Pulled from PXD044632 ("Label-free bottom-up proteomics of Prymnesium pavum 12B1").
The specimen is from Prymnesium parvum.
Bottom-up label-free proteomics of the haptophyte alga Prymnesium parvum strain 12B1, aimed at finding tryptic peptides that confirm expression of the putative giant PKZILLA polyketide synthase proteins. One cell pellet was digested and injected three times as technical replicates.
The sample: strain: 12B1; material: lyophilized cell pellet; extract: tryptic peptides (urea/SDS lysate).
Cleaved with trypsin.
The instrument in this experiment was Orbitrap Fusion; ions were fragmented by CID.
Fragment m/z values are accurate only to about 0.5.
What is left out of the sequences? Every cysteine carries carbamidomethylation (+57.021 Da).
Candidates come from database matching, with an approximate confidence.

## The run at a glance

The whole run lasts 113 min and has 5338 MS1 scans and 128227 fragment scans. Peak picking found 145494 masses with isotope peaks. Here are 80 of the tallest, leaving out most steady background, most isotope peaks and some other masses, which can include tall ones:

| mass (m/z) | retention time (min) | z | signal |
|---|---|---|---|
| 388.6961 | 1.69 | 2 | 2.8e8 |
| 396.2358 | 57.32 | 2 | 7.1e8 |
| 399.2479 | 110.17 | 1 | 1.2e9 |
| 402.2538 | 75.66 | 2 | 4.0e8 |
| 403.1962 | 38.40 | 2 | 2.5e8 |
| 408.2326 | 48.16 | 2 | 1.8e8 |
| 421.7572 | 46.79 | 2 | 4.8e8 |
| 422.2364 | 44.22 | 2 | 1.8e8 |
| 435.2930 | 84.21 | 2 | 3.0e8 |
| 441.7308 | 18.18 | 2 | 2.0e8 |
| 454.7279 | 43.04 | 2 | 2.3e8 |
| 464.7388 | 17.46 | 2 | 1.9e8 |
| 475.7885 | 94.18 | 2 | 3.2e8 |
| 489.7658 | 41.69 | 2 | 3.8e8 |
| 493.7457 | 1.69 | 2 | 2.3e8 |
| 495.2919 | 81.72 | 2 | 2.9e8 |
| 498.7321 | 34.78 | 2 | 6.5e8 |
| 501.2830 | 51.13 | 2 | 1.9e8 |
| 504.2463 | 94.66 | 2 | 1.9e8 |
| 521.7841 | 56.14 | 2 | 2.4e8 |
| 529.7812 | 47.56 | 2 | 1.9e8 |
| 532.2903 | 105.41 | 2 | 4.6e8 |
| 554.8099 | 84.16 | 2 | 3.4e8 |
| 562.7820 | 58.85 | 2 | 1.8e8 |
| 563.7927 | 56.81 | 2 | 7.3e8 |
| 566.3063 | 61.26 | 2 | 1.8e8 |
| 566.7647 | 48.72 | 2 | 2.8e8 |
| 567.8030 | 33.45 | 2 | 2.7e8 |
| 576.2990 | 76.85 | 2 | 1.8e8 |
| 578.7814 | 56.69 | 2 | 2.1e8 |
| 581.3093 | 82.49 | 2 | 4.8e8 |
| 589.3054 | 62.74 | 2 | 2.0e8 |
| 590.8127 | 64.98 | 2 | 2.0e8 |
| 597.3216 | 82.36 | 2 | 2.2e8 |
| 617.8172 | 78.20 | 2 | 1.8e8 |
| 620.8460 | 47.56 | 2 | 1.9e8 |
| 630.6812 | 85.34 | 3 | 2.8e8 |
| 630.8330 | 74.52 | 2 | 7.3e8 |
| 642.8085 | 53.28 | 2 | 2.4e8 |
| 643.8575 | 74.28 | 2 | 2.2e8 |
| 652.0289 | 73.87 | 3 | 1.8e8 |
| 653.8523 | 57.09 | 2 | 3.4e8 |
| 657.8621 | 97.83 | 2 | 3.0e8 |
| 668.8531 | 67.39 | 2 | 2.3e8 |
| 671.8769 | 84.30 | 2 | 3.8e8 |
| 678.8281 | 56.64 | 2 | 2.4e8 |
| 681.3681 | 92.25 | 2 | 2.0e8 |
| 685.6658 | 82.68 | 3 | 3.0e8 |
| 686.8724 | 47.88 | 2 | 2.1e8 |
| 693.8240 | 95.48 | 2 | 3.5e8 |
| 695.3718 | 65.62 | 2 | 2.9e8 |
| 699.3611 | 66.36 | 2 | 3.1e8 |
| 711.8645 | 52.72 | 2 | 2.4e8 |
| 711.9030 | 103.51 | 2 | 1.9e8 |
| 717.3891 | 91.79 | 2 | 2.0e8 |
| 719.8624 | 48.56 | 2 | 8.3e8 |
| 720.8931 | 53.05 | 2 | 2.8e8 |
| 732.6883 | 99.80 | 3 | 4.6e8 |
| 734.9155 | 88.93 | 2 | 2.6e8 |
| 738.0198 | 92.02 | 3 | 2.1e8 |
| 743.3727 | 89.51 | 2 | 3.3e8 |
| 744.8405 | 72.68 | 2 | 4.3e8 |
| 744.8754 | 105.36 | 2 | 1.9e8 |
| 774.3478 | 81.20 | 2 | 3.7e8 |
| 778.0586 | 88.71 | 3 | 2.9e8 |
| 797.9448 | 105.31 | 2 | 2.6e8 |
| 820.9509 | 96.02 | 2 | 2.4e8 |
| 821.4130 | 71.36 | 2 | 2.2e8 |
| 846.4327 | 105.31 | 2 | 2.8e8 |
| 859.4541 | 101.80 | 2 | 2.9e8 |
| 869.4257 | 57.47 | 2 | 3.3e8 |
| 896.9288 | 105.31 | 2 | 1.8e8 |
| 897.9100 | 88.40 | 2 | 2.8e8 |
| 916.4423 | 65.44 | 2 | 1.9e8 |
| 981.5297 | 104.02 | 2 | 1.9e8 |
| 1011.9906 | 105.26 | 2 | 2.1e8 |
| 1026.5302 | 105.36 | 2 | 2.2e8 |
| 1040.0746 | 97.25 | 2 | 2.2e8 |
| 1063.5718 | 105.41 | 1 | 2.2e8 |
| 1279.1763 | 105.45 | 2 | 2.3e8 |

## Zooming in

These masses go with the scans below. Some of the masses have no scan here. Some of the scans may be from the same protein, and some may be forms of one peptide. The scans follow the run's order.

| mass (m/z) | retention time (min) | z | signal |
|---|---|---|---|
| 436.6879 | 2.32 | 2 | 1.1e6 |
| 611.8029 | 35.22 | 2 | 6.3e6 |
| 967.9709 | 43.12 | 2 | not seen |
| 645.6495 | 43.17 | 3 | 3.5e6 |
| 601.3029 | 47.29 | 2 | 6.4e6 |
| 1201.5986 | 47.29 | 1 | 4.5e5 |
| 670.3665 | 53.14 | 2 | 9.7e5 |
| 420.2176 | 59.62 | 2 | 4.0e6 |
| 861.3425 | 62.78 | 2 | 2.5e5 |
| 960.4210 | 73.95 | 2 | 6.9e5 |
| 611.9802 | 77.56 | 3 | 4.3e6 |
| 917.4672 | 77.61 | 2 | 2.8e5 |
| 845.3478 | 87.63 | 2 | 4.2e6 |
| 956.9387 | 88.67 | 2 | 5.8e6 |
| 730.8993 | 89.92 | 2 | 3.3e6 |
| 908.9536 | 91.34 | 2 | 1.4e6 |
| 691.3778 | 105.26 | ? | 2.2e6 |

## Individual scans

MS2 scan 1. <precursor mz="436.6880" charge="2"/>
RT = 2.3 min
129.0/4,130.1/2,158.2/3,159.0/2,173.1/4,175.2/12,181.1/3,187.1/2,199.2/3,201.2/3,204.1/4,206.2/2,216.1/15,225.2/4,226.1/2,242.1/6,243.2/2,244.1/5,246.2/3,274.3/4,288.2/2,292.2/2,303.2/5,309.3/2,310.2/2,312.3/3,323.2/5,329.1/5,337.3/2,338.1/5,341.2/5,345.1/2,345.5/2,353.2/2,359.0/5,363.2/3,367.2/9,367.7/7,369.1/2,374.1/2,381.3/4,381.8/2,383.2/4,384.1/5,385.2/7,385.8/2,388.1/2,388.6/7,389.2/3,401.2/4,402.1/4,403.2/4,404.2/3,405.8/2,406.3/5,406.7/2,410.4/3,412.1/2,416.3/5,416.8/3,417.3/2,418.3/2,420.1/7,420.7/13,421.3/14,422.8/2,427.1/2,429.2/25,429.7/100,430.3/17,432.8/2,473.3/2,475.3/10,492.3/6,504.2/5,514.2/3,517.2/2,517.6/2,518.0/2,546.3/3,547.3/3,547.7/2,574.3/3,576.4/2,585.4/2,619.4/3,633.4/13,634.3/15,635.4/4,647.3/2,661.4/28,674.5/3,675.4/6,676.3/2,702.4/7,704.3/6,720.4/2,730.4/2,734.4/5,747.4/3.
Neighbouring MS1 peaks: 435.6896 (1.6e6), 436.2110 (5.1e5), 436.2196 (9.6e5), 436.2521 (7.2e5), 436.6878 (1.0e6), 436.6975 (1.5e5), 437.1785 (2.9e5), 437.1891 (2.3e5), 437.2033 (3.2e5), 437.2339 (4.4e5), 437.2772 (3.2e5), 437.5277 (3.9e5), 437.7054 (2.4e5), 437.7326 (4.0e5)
Peaks accounted for: no assignments
Peptide matches: unidentified

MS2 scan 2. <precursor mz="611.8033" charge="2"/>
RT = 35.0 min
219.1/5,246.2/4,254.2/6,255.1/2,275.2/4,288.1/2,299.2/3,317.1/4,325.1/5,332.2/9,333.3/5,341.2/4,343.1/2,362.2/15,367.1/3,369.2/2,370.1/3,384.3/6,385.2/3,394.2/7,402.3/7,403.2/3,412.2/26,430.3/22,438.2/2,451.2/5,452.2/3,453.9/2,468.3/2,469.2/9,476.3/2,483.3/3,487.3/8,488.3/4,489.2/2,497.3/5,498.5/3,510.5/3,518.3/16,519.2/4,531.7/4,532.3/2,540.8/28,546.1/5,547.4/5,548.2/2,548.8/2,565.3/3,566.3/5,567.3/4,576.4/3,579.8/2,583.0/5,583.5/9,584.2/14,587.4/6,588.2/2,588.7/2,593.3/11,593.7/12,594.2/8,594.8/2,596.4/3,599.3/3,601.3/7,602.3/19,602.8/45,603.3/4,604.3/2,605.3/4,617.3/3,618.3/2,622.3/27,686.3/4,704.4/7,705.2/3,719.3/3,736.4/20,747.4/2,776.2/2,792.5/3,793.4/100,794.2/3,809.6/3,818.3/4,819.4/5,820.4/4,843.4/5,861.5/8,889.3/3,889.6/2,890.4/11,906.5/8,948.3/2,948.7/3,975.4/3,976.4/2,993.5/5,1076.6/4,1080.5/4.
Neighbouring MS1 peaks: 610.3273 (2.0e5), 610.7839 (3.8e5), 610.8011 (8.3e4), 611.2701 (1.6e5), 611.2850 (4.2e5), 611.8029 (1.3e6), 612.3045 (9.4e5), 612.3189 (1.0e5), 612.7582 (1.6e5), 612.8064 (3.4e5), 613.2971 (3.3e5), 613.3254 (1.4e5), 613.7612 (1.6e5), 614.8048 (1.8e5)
Peaks accounted for: 793.4 y7+, 602.8 precursor-H2O++, 540.8 y10++, 622.3 y5+, 412.2 b5-H2O+, 430.3 b5+, 736.4 y6+, 362.2 y3+, 583.5 b7-H2O+, 469.2 b6-H2O+, 906.5 y8+, 487.3 b6+, 861.5 b9+, 402.3 a5+, 601.3 b7+, 993.5 y9+, 843.4 b9-H2O+, 317.1 b4+, 1076.6 b11+, 1080.5 y10+, 275.2 y2+, 605.3 y5-NH3+, 299.2 b4-H2O+
Peptide matches:
- AASSLGNPYSQK (confidence 99%)
Protein: Non-specific serine/threonine protein kinase (AB1Y20_001967, A0AB34J833)

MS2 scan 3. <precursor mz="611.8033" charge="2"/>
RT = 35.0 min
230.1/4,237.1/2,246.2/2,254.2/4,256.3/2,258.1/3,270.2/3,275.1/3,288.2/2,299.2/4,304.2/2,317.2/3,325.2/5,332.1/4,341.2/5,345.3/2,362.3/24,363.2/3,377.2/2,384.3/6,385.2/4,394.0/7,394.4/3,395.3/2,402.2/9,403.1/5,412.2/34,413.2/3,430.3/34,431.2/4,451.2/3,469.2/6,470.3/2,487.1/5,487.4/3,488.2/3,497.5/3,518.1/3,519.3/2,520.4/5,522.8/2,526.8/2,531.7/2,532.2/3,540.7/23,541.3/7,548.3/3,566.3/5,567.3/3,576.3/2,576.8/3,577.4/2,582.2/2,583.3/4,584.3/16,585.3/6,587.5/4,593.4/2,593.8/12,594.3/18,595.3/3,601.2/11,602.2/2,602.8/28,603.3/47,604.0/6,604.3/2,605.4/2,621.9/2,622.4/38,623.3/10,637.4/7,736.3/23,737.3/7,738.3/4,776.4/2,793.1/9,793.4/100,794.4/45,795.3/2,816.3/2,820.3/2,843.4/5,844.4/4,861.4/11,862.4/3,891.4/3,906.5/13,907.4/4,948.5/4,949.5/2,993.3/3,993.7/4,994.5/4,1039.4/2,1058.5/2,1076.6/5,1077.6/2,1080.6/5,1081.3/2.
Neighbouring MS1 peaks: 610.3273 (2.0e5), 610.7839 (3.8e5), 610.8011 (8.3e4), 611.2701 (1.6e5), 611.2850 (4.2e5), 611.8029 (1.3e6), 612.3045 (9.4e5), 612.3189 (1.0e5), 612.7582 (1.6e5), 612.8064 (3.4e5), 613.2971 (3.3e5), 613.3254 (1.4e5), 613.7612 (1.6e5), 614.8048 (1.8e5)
Same precursor as scan 2 and at about the same time. Recurring here: that scan's y2+, y3+, y5+, y6+, y7+, y8+, y10+ and y10++.
Peaks accounted for: 793.4 y7+, 603.3 precursor-H2O++, 794.4 y7+ isotope, 622.4 y5+, 412.2 b5-H2O+, 430.3 b5+, 362.3 y3+, 540.7 y10++, 736.3 y6+, 584.3 b7-NH3+, 906.5 y8+, 601.2 b7+, 861.4 b9+, 623.3 y5+ isotope, 402.2 a5+, 737.3 y6+ isotope, 585.3 b7-NH3+ isotope, 469.2 b6-H2O+, 1076.6 b11+, 1080.6 y10+, 843.4 b9-H2O+, 431.2 b5+ isotope, 299.2 b4-H2O+, 907.4 y8+ isotope, 230.1 b3+, 948.5 b10+, 583.3 b7-H2O+, 363.2 y3+ isotope, 862.4 b9+ isotope, 275.1 y2+, 317.2 b4+, 1058.5 b11-H2O+, 1077.6 b11+ isotope, 602.2 b7+ isotope, 470.3 b6-H2O+ isotope, 949.5 b10+ isotope
Peptide matches:
- AASSLGNPYSQK (confidence 99%)
Protein: Non-specific serine/threonine protein kinase (AB1Y20_001967, A0AB34J833)

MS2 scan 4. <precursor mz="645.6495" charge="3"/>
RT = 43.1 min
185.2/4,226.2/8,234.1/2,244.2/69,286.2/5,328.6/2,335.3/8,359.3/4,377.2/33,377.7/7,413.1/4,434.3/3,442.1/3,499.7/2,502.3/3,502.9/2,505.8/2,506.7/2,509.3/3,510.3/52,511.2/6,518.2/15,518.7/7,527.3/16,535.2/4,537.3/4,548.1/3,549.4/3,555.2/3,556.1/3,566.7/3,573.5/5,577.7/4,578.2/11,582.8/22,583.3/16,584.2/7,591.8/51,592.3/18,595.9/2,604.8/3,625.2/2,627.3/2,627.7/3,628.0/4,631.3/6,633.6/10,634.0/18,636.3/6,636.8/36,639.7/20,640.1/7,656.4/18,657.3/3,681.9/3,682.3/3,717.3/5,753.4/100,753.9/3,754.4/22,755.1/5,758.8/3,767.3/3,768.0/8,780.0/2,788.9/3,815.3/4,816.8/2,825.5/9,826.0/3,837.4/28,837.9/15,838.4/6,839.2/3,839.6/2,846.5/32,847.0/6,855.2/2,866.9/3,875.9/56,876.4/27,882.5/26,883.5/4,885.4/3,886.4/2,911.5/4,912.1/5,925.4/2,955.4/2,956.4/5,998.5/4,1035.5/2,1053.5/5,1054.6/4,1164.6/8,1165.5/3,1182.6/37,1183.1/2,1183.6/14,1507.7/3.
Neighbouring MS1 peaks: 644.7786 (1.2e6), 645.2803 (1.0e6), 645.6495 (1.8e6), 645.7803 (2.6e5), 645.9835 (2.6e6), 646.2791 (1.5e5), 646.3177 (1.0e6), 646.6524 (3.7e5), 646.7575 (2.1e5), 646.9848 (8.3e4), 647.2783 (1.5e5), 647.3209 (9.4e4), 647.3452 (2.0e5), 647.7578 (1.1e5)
Peaks accounted for: 753.4 y7+, 244.2 y2+, 875.9 y16++, 591.8 b11++, 1182.6 b11+, 377.2 y7++, 846.5 b16++, 837.4 b16-H2O++, 882.5 y8+, 582.8 b11-H2O++, 639.7 precursor-H2O+++, 656.4 y6+, 527.3 b10++, 518.2 b10-H2O++, 825.5 y15++, 1164.6 b11-H2O+, 226.2 y2-H2O+, 768.0 y14++, 1053.5 b10+, 286.2 b3+, 185.2 b2+, 359.3 y3+, 911.5 y17++, 883.5 y8+ isotope, 1054.6 b10+ isotope, 502.3 b5+, 657.3 y6+ isotope, 681.9 y12++, 788.9 b15++, 925.4 b9+, 505.8 y9++, 1035.5 b10-H2O+
Peptide matches:
- LATDTAHQSQEPPSLDPK (confidence 99%)
Protein: Non-specific serine/threonine protein kinase (AB1Y20_001967, A0AB34J833)

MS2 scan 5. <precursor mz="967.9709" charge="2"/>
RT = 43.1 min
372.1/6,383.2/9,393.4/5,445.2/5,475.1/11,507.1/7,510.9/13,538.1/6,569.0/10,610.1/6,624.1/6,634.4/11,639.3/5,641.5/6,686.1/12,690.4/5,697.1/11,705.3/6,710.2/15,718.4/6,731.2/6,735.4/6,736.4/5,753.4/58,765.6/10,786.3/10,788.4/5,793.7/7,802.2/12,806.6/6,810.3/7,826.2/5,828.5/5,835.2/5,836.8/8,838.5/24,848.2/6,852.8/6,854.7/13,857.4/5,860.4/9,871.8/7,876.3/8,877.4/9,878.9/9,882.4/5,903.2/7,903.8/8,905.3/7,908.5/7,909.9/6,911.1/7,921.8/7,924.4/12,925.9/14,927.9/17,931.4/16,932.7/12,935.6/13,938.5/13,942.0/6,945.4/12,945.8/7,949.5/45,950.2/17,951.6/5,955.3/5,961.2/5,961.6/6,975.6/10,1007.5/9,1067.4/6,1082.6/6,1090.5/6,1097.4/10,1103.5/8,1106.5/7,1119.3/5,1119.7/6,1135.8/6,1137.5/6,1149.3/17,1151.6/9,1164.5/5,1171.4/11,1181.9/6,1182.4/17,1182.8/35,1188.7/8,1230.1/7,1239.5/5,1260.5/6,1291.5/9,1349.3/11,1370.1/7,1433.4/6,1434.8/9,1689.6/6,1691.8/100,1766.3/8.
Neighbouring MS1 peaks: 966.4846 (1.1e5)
The same neutral mass as scan 4, at another charge and at about the same time. Shared peaks include scan 4's b11+, y7+, y8+ and y16++.
Peaks accounted for: 1691.8 b16+, 753.4 y7+, 1182.8 b11+, 838.5 b8+, 710.2 b7+, 1097.4 y10+, 383.2 b4-H2O+, 876.3 y16++, 908.5 b9-NH3+, 810.3 a8+, 735.4 y7-H2O+, 639.3 y6-NH3+, 1164.5 b11-H2O+, 882.4 y8+
Peptide matches:
- LATDTAHQSQEPPSLDPK (confidence 99%)
Protein: Non-specific serine/threonine protein kinase (AB1Y20_001967, A0AB34J833)

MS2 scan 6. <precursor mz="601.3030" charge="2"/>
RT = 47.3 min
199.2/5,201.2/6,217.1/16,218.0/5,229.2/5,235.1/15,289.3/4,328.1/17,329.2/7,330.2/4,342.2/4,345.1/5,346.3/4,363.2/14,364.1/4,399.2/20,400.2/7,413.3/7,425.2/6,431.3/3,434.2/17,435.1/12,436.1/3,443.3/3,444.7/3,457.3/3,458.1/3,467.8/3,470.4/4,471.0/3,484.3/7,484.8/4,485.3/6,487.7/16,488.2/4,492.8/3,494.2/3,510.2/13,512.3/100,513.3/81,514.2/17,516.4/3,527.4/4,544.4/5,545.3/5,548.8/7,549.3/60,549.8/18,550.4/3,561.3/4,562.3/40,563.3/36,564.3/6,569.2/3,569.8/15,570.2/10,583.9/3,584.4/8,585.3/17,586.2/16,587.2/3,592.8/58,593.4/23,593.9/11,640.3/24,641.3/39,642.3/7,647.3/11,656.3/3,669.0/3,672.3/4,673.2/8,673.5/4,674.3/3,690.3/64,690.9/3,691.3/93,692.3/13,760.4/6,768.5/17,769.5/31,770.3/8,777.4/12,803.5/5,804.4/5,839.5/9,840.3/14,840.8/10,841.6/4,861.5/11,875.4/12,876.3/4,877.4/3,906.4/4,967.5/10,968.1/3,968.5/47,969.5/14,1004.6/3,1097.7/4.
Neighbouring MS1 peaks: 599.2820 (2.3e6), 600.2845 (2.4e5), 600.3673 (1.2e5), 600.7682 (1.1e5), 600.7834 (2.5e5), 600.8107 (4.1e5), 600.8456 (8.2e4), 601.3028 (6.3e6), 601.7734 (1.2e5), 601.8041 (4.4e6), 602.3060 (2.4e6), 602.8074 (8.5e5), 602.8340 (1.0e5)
Peaks accounted for: 512.3 b5+, 690.3 y6+, 562.3 y5+, 640.3 b6+, 399.2 b4+, 768.5 b7+, 328.1 b3+, 434.2 y4+, 217.1 y2-H2O+, 235.1 y2+, 363.2 y3+, 967.5 b9+, 839.5 b8+, 400.2 b4+ isotope, 199.2 b2+, 803.5 y7+, 345.1 y3-H2O+, 672.3 y6-H2O+, 364.1 y3+ isotope, 494.2 b5-H2O+
Peptide matches:
- VVEAIQQAQES (confidence 99%)
Protein: Non-specific serine/threonine protein kinase (AB1Y20_001967, A0AB34J833)

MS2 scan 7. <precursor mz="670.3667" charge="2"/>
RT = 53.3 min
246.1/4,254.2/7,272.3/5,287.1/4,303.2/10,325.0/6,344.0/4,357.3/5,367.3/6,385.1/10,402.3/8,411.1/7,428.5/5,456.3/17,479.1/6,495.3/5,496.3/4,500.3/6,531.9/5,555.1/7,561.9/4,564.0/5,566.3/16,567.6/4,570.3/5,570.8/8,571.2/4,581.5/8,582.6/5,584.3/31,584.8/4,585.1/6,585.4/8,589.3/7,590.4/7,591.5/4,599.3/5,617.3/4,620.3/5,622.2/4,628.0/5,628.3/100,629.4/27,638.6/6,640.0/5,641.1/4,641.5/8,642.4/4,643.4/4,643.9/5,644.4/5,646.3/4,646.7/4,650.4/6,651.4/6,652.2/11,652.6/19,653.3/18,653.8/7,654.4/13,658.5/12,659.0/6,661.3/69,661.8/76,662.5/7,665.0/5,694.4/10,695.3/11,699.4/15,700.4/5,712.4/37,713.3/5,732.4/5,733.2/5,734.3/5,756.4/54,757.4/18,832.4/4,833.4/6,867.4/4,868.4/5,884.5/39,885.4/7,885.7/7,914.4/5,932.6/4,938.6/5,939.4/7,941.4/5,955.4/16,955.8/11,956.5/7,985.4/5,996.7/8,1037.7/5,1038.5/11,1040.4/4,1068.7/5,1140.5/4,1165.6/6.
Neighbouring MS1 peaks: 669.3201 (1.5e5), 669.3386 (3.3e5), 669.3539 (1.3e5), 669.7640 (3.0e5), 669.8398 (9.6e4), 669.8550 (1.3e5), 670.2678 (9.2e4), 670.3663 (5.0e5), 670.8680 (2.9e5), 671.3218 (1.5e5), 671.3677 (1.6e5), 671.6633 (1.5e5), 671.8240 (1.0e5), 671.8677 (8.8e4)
Peaks accounted for: 628.3 y5+, 661.8 precursor-H2O++, 756.4 y7+, 884.5 y8+, 712.4 b8+, 584.3 b6+, 629.4 y5+ isotope, 757.4 y7+ isotope, 456.3 b5+, 566.3 b6-H2O+, 955.4 y9+, 699.4 y6+, 695.3 b8-NH3+, 303.2 y2+, 385.1 b4+, 694.4 b8-H2O+, 402.3 y3+, 641.5 b7+, 885.4 y8+ isotope, 254.2 b3-H2O+, 367.3 b4-H2O+, 1165.6 b12+, 357.3 a4+, 272.3 b3+, 1037.7 b11+, 713.3 b8+ isotope, 700.4 y6+ isotope, 642.4 b7+ isotope
Peptide matches:
- LSALAQGAPEVQR (confidence 99%)
Protein: Magnesium transporter (AB1Y20_023432, A0AB34JD86)

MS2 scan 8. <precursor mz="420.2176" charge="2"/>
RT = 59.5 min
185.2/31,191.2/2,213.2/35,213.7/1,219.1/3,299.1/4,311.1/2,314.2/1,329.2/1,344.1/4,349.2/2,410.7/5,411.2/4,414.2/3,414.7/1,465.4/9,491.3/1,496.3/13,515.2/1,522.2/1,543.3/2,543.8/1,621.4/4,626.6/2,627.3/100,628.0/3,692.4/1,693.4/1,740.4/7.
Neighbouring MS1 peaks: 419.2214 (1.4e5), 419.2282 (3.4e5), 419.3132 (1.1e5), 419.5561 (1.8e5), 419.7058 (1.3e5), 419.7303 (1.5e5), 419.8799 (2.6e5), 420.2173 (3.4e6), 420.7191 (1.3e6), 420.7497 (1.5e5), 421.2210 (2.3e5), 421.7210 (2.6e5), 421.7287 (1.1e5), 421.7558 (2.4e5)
Peaks accounted for: 627.3 y5+, 213.2 b2+, 185.2 a2+, 496.3 y4+, 740.4 y6+, 344.1 b3+, 411.2 precursor-H2O++, 349.2 y3+, 491.3 b4+
Peptide matches:
- VLMFSDK (confidence 99%)
Protein: Non-specific serine/threonine protein kinase (AB1Y20_001967, A0AB34J833)

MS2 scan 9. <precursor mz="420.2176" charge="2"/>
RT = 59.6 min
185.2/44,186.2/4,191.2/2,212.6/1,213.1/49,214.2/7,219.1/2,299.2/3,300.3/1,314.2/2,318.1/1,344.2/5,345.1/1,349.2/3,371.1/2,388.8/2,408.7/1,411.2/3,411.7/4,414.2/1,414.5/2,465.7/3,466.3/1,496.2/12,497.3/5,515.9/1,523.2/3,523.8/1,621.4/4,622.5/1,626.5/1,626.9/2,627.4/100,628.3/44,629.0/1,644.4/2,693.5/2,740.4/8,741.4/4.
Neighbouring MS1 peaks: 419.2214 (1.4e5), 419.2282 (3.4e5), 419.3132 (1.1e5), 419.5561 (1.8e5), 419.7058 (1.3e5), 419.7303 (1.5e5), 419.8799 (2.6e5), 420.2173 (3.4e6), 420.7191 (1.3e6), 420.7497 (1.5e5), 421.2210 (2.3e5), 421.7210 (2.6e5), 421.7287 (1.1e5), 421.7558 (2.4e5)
The same precursor as scan 8 and at about the same time. The peaks in common include that scan's b2+, b3+, y3+, y4+, y5+ and y6+.
Peaks accounted for: 627.4 y5+, 213.1 b2+, 185.2 a2+, 628.3 y5+ isotope, 496.2 y4+, 740.4 y6+, 344.2 b3+, 741.4 y6+ isotope, 411.2 precursor-H2O++, 349.2 y3+, 314.2 y5++
Peptide matches:
- VLMFSDK (confidence 99%)
Protein: Non-specific serine/threonine protein kinase (AB1Y20_001967, A0AB34J833)

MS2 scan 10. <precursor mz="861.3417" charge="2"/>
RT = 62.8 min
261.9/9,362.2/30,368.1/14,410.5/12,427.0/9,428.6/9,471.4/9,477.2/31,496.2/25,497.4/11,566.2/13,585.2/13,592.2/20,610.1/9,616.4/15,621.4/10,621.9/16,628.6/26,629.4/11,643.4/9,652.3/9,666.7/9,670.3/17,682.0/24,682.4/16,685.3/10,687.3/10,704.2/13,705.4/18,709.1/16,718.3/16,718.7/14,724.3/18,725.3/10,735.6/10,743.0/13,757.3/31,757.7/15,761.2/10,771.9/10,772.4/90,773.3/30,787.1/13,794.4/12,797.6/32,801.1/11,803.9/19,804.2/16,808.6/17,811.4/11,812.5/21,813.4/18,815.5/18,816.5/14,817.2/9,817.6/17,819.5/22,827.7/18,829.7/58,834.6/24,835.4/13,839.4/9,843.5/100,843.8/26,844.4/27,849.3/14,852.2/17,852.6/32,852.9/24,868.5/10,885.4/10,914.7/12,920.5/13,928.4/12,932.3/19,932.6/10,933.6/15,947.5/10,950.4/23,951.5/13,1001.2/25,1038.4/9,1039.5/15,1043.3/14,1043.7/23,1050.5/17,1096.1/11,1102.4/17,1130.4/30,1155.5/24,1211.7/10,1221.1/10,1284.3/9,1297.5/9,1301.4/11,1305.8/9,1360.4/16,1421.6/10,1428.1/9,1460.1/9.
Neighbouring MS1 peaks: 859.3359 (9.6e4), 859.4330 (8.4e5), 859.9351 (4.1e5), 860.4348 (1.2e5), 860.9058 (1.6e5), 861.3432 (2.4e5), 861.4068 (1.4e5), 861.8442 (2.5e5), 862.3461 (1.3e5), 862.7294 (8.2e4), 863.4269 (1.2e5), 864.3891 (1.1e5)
Peaks accounted for: 772.4 y6+, 852.6 precursor-H2O++, 477.2 b4+, 1130.4 y10+, 362.2 b3+, 773.3 y6+ isotope, 950.4 b9+, 592.2 b5+, 718.3 b7-H2O+, 951.5 b9+ isotope, 685.3 y5+, 885.4 y7+
Peptide matches:
- M(+15.99)DVDDSGTISM(+15.99)DEFK (confidence 99%)
Protein: Non-specific serine/threonine protein kinase (AB1Y20_001967, A0AB34J833)

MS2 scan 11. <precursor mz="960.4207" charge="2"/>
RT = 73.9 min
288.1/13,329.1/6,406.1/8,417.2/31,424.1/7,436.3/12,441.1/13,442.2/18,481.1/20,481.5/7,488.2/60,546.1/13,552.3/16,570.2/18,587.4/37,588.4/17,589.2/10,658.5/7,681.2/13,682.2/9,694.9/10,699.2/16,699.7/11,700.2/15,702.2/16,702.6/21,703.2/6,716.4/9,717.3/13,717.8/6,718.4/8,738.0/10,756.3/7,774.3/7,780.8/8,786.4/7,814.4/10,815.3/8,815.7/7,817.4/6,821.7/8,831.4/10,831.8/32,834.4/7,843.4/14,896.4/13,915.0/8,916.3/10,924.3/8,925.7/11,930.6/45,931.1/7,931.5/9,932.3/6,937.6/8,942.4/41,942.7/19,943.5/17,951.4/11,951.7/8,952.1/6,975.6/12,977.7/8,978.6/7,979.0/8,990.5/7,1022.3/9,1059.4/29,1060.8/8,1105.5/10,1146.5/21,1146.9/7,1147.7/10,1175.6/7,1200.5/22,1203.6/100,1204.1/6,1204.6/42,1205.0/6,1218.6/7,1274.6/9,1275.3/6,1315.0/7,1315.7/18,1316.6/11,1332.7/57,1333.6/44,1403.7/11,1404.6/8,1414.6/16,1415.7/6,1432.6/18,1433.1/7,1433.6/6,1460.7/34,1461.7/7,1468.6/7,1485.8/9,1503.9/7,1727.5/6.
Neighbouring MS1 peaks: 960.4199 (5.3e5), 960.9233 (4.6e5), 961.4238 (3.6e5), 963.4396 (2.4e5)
Peaks accounted for: 1203.6 y11+, 488.2 y4+, 1332.7 y12+, 930.6 y8+, 587.4 y5+, 1460.7 y14+, 831.8 y17++, 417.2 y3+, 1200.5 b13-H2O+, 702.6 y13++ or y6+, 1146.5 y10+, 1432.6 b15+, 570.2 b7-H2O+, 442.2 b5-H2O+, 1414.6 b15-H2O+, 699.2 b8-H2O+, 843.4 b10-H2O+, 717.3 b8+, 288.1 a3+, 1403.7 y13+, 951.4 precursor-H2O++, 1105.5 b12+, 1404.6 y13+ isotope, 1218.6 b13+, 1461.7 y14+ isotope, 774.3 b9+, 815.7 y7+, 990.5 b11+, 756.3 b9-H2O+, 1415.7 b15-H2O+ isotope
Peptide matches:
- EEGGSGAEGSEDLDVAELR (confidence 99%)
Protein: Proteasome activator PA28 C-terminal domain-containing protein (AB1Y20_008988, A0AB34K2J8)

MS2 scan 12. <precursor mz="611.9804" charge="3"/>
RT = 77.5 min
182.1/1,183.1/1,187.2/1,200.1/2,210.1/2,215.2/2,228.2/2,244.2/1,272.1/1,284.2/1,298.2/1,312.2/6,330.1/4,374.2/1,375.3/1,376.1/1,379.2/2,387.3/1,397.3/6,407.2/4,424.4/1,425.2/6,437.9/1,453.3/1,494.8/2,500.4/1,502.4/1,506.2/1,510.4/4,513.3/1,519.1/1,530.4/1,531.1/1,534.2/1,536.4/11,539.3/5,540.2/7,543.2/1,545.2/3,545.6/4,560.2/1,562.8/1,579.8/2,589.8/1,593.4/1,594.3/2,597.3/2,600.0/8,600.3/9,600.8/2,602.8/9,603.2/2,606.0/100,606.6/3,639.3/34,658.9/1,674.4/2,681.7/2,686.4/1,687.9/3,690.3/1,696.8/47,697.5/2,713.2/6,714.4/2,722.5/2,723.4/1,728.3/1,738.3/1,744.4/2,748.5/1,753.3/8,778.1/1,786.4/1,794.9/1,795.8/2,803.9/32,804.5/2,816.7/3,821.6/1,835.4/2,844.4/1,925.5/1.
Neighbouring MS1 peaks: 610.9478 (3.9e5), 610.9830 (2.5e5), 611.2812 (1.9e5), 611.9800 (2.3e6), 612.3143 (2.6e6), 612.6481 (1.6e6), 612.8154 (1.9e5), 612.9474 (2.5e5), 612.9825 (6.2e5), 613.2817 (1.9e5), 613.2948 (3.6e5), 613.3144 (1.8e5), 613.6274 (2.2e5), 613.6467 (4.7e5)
Peaks accounted for: 606.0 precursor-H2O+++, 696.8 y13++, 639.3 y12++, 803.9 y15++, 536.4 y10-H2O++ or y15+++, 602.8 y11-NH3++, 753.3 y14++, 540.2 b5-NH3+, 312.2 b3-NH3+, 425.2 b4-NH3+, 539.3 b5-H2O+, 674.4 y5+, 494.8 y9++, 228.2 b2+, 597.3 b6-NH3+
Peptide matches:
- QVTLDGMTGGTVEELRK (confidence 99%)
Protein: Non-specific serine/threonine protein kinase (AB1Y20_001967, A0AB34J833)

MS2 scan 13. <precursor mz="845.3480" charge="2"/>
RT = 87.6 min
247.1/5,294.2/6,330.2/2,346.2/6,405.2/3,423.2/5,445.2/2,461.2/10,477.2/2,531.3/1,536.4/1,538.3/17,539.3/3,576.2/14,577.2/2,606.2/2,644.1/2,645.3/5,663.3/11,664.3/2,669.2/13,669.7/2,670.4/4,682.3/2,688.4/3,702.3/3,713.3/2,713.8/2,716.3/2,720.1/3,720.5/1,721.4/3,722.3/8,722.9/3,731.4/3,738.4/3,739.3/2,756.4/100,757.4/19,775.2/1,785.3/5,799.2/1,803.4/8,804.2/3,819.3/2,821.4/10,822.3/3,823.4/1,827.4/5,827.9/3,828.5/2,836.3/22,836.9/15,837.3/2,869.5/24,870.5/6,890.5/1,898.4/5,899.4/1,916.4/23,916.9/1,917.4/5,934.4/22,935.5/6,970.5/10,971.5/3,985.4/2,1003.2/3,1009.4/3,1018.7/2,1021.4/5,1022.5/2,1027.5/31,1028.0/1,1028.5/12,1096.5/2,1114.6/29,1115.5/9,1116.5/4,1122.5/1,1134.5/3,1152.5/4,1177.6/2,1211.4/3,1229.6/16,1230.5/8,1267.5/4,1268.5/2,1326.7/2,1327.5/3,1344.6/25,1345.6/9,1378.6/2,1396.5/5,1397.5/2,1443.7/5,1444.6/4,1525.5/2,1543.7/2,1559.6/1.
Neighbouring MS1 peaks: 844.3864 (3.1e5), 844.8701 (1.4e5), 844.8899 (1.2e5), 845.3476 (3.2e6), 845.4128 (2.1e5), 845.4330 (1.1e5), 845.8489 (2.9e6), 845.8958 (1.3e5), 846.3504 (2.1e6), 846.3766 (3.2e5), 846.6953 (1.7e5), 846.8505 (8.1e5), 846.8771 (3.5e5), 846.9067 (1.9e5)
Peaks accounted for: 756.4 y6+, 1027.5 y9+, 1114.6 y10+, 1344.6 y12+, 869.5 y7+, 916.4 b9-H2O+, 934.4 b9+, 836.3 precursor-H2O++, 757.4 y6+ isotope, 538.3 y4+, 1229.6 y11+, 576.2 b5+, 669.2 y5+, 663.3 b6+, 461.2 b4+, 821.4 b8+, 970.5 y8+, 1115.5 y10+ isotope, 1345.6 y12+ isotope, 803.4 b8-H2O+, 722.3 y13++, 1230.5 y11+ isotope, 346.2 b3+, 870.5 y7+ isotope, 294.2 y2+, 935.5 b9+ isotope, 247.1 b2+, 645.3 b6-H2O+, 423.2 y3+, 1443.7 y13+, 1396.5 b13+, 1021.4 b10+, 1267.5 b12+, 1152.5 b11+, 1444.6 y13+ isotope, 405.2 y3-H2O+, 539.3 y4+ isotope, 1134.5 b11-H2O+, 971.5 y8+ isotope, 720.1 b7+, 702.3 b7-H2O+, 1327.5 y12-NH3+, 822.3 b8+ isotope, 738.4 y6-H2O+, 1096.5 y10-H2O+, 577.2 b5+ isotope, 1397.5 b13+ isotope, 1326.7 y12-H2O+, 1543.7 b14+, 664.3 b6+ isotope, 1022.5 b10+ isotope, 1268.5 b12+ isotope
Peptide matches:
- MDVDDSGTISMDEFK (confidence 99%)
Protein: Non-specific serine/threonine protein kinase (AB1Y20_001967, A0AB34J833)

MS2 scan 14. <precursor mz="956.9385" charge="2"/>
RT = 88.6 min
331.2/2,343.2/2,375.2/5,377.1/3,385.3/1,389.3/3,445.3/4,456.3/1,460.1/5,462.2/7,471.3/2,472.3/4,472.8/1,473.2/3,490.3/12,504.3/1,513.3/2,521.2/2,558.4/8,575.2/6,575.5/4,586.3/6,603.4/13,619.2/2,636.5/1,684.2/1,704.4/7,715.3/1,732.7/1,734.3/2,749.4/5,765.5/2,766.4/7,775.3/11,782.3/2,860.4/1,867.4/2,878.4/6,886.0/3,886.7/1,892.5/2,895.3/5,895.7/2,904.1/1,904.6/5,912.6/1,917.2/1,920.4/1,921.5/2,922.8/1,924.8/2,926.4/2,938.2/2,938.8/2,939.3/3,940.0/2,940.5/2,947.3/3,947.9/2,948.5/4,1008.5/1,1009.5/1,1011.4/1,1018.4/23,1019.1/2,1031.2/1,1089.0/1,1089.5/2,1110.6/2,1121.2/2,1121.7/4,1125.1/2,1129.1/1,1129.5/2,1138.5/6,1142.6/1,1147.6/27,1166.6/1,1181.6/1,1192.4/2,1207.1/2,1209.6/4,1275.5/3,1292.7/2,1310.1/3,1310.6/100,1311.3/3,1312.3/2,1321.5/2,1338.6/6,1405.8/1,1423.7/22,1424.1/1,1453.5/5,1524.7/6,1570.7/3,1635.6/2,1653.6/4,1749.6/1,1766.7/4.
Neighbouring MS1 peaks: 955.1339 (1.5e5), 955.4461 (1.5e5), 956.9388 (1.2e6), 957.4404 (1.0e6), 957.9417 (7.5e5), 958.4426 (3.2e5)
Peaks accounted for: 1310.6 y11+, 1147.6 y10+, 1018.4 y9+, 1423.7 y12+, 603.4 b5+, 490.3 b4+, 775.3 y7+, 558.4 y5-NH3+, 704.4 y6+, 766.4 b6+, 462.2 a4+, 586.3 b5-NH3+, 1524.7 b13+, 1138.5 b9+, 1338.6 b11+, 878.4 b7-NH3+, 749.4 b6-NH3+, 895.3 b7+, 1453.5 b12+, 904.6 y8+, 460.1 y4+, 1209.6 b10+, 472.3 b4-H2O+, 1653.6 b14+, 1766.7 b15+, 389.3 y3+, 1570.7 y13+, 1129.5 y10-H2O+, 1192.4 b10-NH3+, 867.4 a7+, 1321.5 b11-NH3+, 1292.7 y11-H2O+
Peptide matches:
- LDNFIYENEAEDAELK (confidence 99%)
Protein: Non-specific serine/threonine protein kinase (AB1Y20_001967, A0AB34J833)

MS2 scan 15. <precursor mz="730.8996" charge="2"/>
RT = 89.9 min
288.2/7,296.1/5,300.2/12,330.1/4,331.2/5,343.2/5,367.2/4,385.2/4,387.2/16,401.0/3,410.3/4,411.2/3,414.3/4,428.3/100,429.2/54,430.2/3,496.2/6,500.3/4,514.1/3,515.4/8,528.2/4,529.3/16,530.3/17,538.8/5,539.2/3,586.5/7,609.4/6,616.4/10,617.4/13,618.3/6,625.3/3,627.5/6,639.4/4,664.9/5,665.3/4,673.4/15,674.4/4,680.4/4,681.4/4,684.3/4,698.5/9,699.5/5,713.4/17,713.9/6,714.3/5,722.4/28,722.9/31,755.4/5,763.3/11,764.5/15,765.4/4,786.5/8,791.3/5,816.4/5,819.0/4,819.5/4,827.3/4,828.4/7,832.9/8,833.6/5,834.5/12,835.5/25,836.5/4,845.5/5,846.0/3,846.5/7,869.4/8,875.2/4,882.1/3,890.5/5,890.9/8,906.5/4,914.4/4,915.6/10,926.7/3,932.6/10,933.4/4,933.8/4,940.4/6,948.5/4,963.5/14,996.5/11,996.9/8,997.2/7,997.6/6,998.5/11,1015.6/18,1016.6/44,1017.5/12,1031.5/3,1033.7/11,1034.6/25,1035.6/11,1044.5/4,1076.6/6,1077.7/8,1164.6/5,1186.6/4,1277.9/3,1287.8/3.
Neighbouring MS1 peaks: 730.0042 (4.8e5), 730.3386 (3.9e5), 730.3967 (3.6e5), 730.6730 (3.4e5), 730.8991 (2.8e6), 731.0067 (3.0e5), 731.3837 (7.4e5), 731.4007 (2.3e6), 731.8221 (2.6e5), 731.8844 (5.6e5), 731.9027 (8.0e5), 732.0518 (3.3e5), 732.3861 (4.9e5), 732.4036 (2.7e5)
Peaks accounted for: 428.3 y4+, 1016.6 y10-H2O+ or b10-NH3+, 1034.6 y10+, 1015.6 b10-H2O+, 529.3 y5+, 834.5 y8+, 763.3 y7+, 1035.6 y10+ isotope, 1033.7 b10+, 932.6 b9+, 616.4 y6+, 698.5 b7+, 609.4 b6-H2O+, 627.5 b6+, 845.5 b8+, 699.5 b7+ isotope, 331.2 y3+, 680.4 b7-H2O+, 933.4 b9+ isotope
Peptide matches:
- LALESIAFSTPPSK (confidence 99%)
Protein: Non-specific serine/threonine protein kinase (AB1Y20_001967, A0AB34J833)

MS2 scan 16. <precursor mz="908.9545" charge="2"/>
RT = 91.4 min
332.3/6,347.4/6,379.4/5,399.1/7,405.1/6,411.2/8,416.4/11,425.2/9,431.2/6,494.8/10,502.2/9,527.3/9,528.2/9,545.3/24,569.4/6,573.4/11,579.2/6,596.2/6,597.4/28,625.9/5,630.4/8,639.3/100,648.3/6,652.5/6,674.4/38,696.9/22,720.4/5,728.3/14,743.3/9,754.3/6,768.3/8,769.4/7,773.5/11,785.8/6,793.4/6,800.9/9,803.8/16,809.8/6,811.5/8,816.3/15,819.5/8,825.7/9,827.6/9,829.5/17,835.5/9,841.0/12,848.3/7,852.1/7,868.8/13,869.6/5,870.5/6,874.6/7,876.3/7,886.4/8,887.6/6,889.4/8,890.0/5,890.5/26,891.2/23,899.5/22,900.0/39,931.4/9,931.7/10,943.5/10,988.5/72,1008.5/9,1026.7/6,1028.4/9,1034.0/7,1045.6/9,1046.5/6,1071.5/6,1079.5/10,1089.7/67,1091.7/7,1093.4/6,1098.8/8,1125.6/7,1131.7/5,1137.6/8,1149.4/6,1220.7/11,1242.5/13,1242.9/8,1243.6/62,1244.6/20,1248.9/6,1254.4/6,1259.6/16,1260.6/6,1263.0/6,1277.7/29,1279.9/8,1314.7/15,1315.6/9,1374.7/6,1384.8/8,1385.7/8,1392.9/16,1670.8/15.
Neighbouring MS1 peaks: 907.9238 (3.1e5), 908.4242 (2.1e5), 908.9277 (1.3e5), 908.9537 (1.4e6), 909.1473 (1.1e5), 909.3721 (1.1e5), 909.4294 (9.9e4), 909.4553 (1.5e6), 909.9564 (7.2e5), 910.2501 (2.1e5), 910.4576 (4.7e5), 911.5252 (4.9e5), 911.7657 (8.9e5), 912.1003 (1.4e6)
Against scan 12, this peptide measures about 17.02 Da lighter. Shared peaks include that scan's y5+, y9++, y12++ and y13++.
Peaks accounted for: 639.3 y12++, 988.5 y9+, 1089.7 y10+, 900.0 precursor-H2O++, 674.4 y5+, 1277.7 y12+, 597.4 b6+, 545.3 y4+, 696.9 y13++, 829.5 b8+, 1392.9 y13+, 1259.6 y12-H2O+, 1670.8 b16+, 728.3 b7+, 1220.7 y11+, 416.4 y3+, 773.5 y6+, 931.7 y8+, 494.8 y9++, 943.5 b10+, 425.2 b4+, 527.3 y4-H2O+, 886.4 b9+, 811.5 b8-H2O+, 1125.6 b12-H2O+, 874.6 y7+, 1071.5 y10-H2O+, 1374.7 y13-H2O+, 569.4 a6+, 579.2 b6-H2O+
Peptide matches:
- (-17.03)-QVTLDGMTGGTVEELRK (confidence 99%)
Protein: Non-specific serine/threonine protein kinase (AB1Y20_001967, A0AB34J833)

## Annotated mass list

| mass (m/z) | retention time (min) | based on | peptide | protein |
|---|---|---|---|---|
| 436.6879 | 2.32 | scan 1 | unlabelled | - |
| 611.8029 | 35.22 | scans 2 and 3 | AASSLGNPYSQK | Non-specific serine/threonine protein kinase (A0AB34J833) |
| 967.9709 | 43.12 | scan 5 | LATDTAHQSQEPPSLDPK | Non-specific serine/threonine protein kinase (A0AB34J833) |
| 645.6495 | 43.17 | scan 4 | LATDTAHQSQEPPSLDPK | Non-specific serine/threonine protein kinase (A0AB34J833) |
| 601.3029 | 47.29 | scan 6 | VVEAIQQAQES | Non-specific serine/threonine protein kinase (A0AB34J833) |
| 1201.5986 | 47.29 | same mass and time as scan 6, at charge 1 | VVEAIQQAQES | Non-specific serine/threonine protein kinase (A0AB34J833) |
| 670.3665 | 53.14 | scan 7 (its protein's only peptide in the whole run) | LSALAQGAPEVQR | Magnesium transporter (A0AB34JD86) (rests on one peptide) |
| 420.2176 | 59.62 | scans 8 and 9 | VLMFSDK | Non-specific serine/threonine protein kinase (A0AB34J833) |
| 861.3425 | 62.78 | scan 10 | M(+15.99)DVDDSGTISM(+15.99)DEFK | Non-specific serine/threonine protein kinase (A0AB34J833) |
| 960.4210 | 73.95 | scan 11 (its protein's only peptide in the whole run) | EEGGSGAEGSEDLDVAELR | Proteasome activator PA28 C-terminal domain-containing protein (A0AB34K2J8) (rests on one peptide) |
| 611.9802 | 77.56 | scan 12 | QVTLDGMTGGTVEELRK | Non-specific serine/threonine protein kinase (A0AB34J833) |
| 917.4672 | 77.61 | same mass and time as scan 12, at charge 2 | QVTLDGMTGGTVEELRK | Non-specific serine/threonine protein kinase (A0AB34J833) |
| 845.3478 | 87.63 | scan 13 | MDVDDSGTISMDEFK | Non-specific serine/threonine protein kinase (A0AB34J833) |
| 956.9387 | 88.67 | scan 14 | LDNFIYENEAEDAELK | Non-specific serine/threonine protein kinase (A0AB34J833) |
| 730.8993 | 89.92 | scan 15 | LALESIAFSTPPSK | Non-specific serine/threonine protein kinase (A0AB34J833) |
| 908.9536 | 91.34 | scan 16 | (-17.03)-QVTLDGMTGGTVEELRK | Non-specific serine/threonine protein kinase (A0AB34J833) |
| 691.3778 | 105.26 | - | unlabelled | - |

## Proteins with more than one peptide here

- Scans 2, 3, 4, 5, 6, 8, 9, 10, 12, 13, 14, 15 and 16: 8 peptides of Non-specific serine/threonine protein kinase (AB1Y20_001967, A0AB34J833). These scans cover residues 25-42, 115-131, 211-226, 384-397, 408-422, 527-533 and 540-562 of its 562 residues.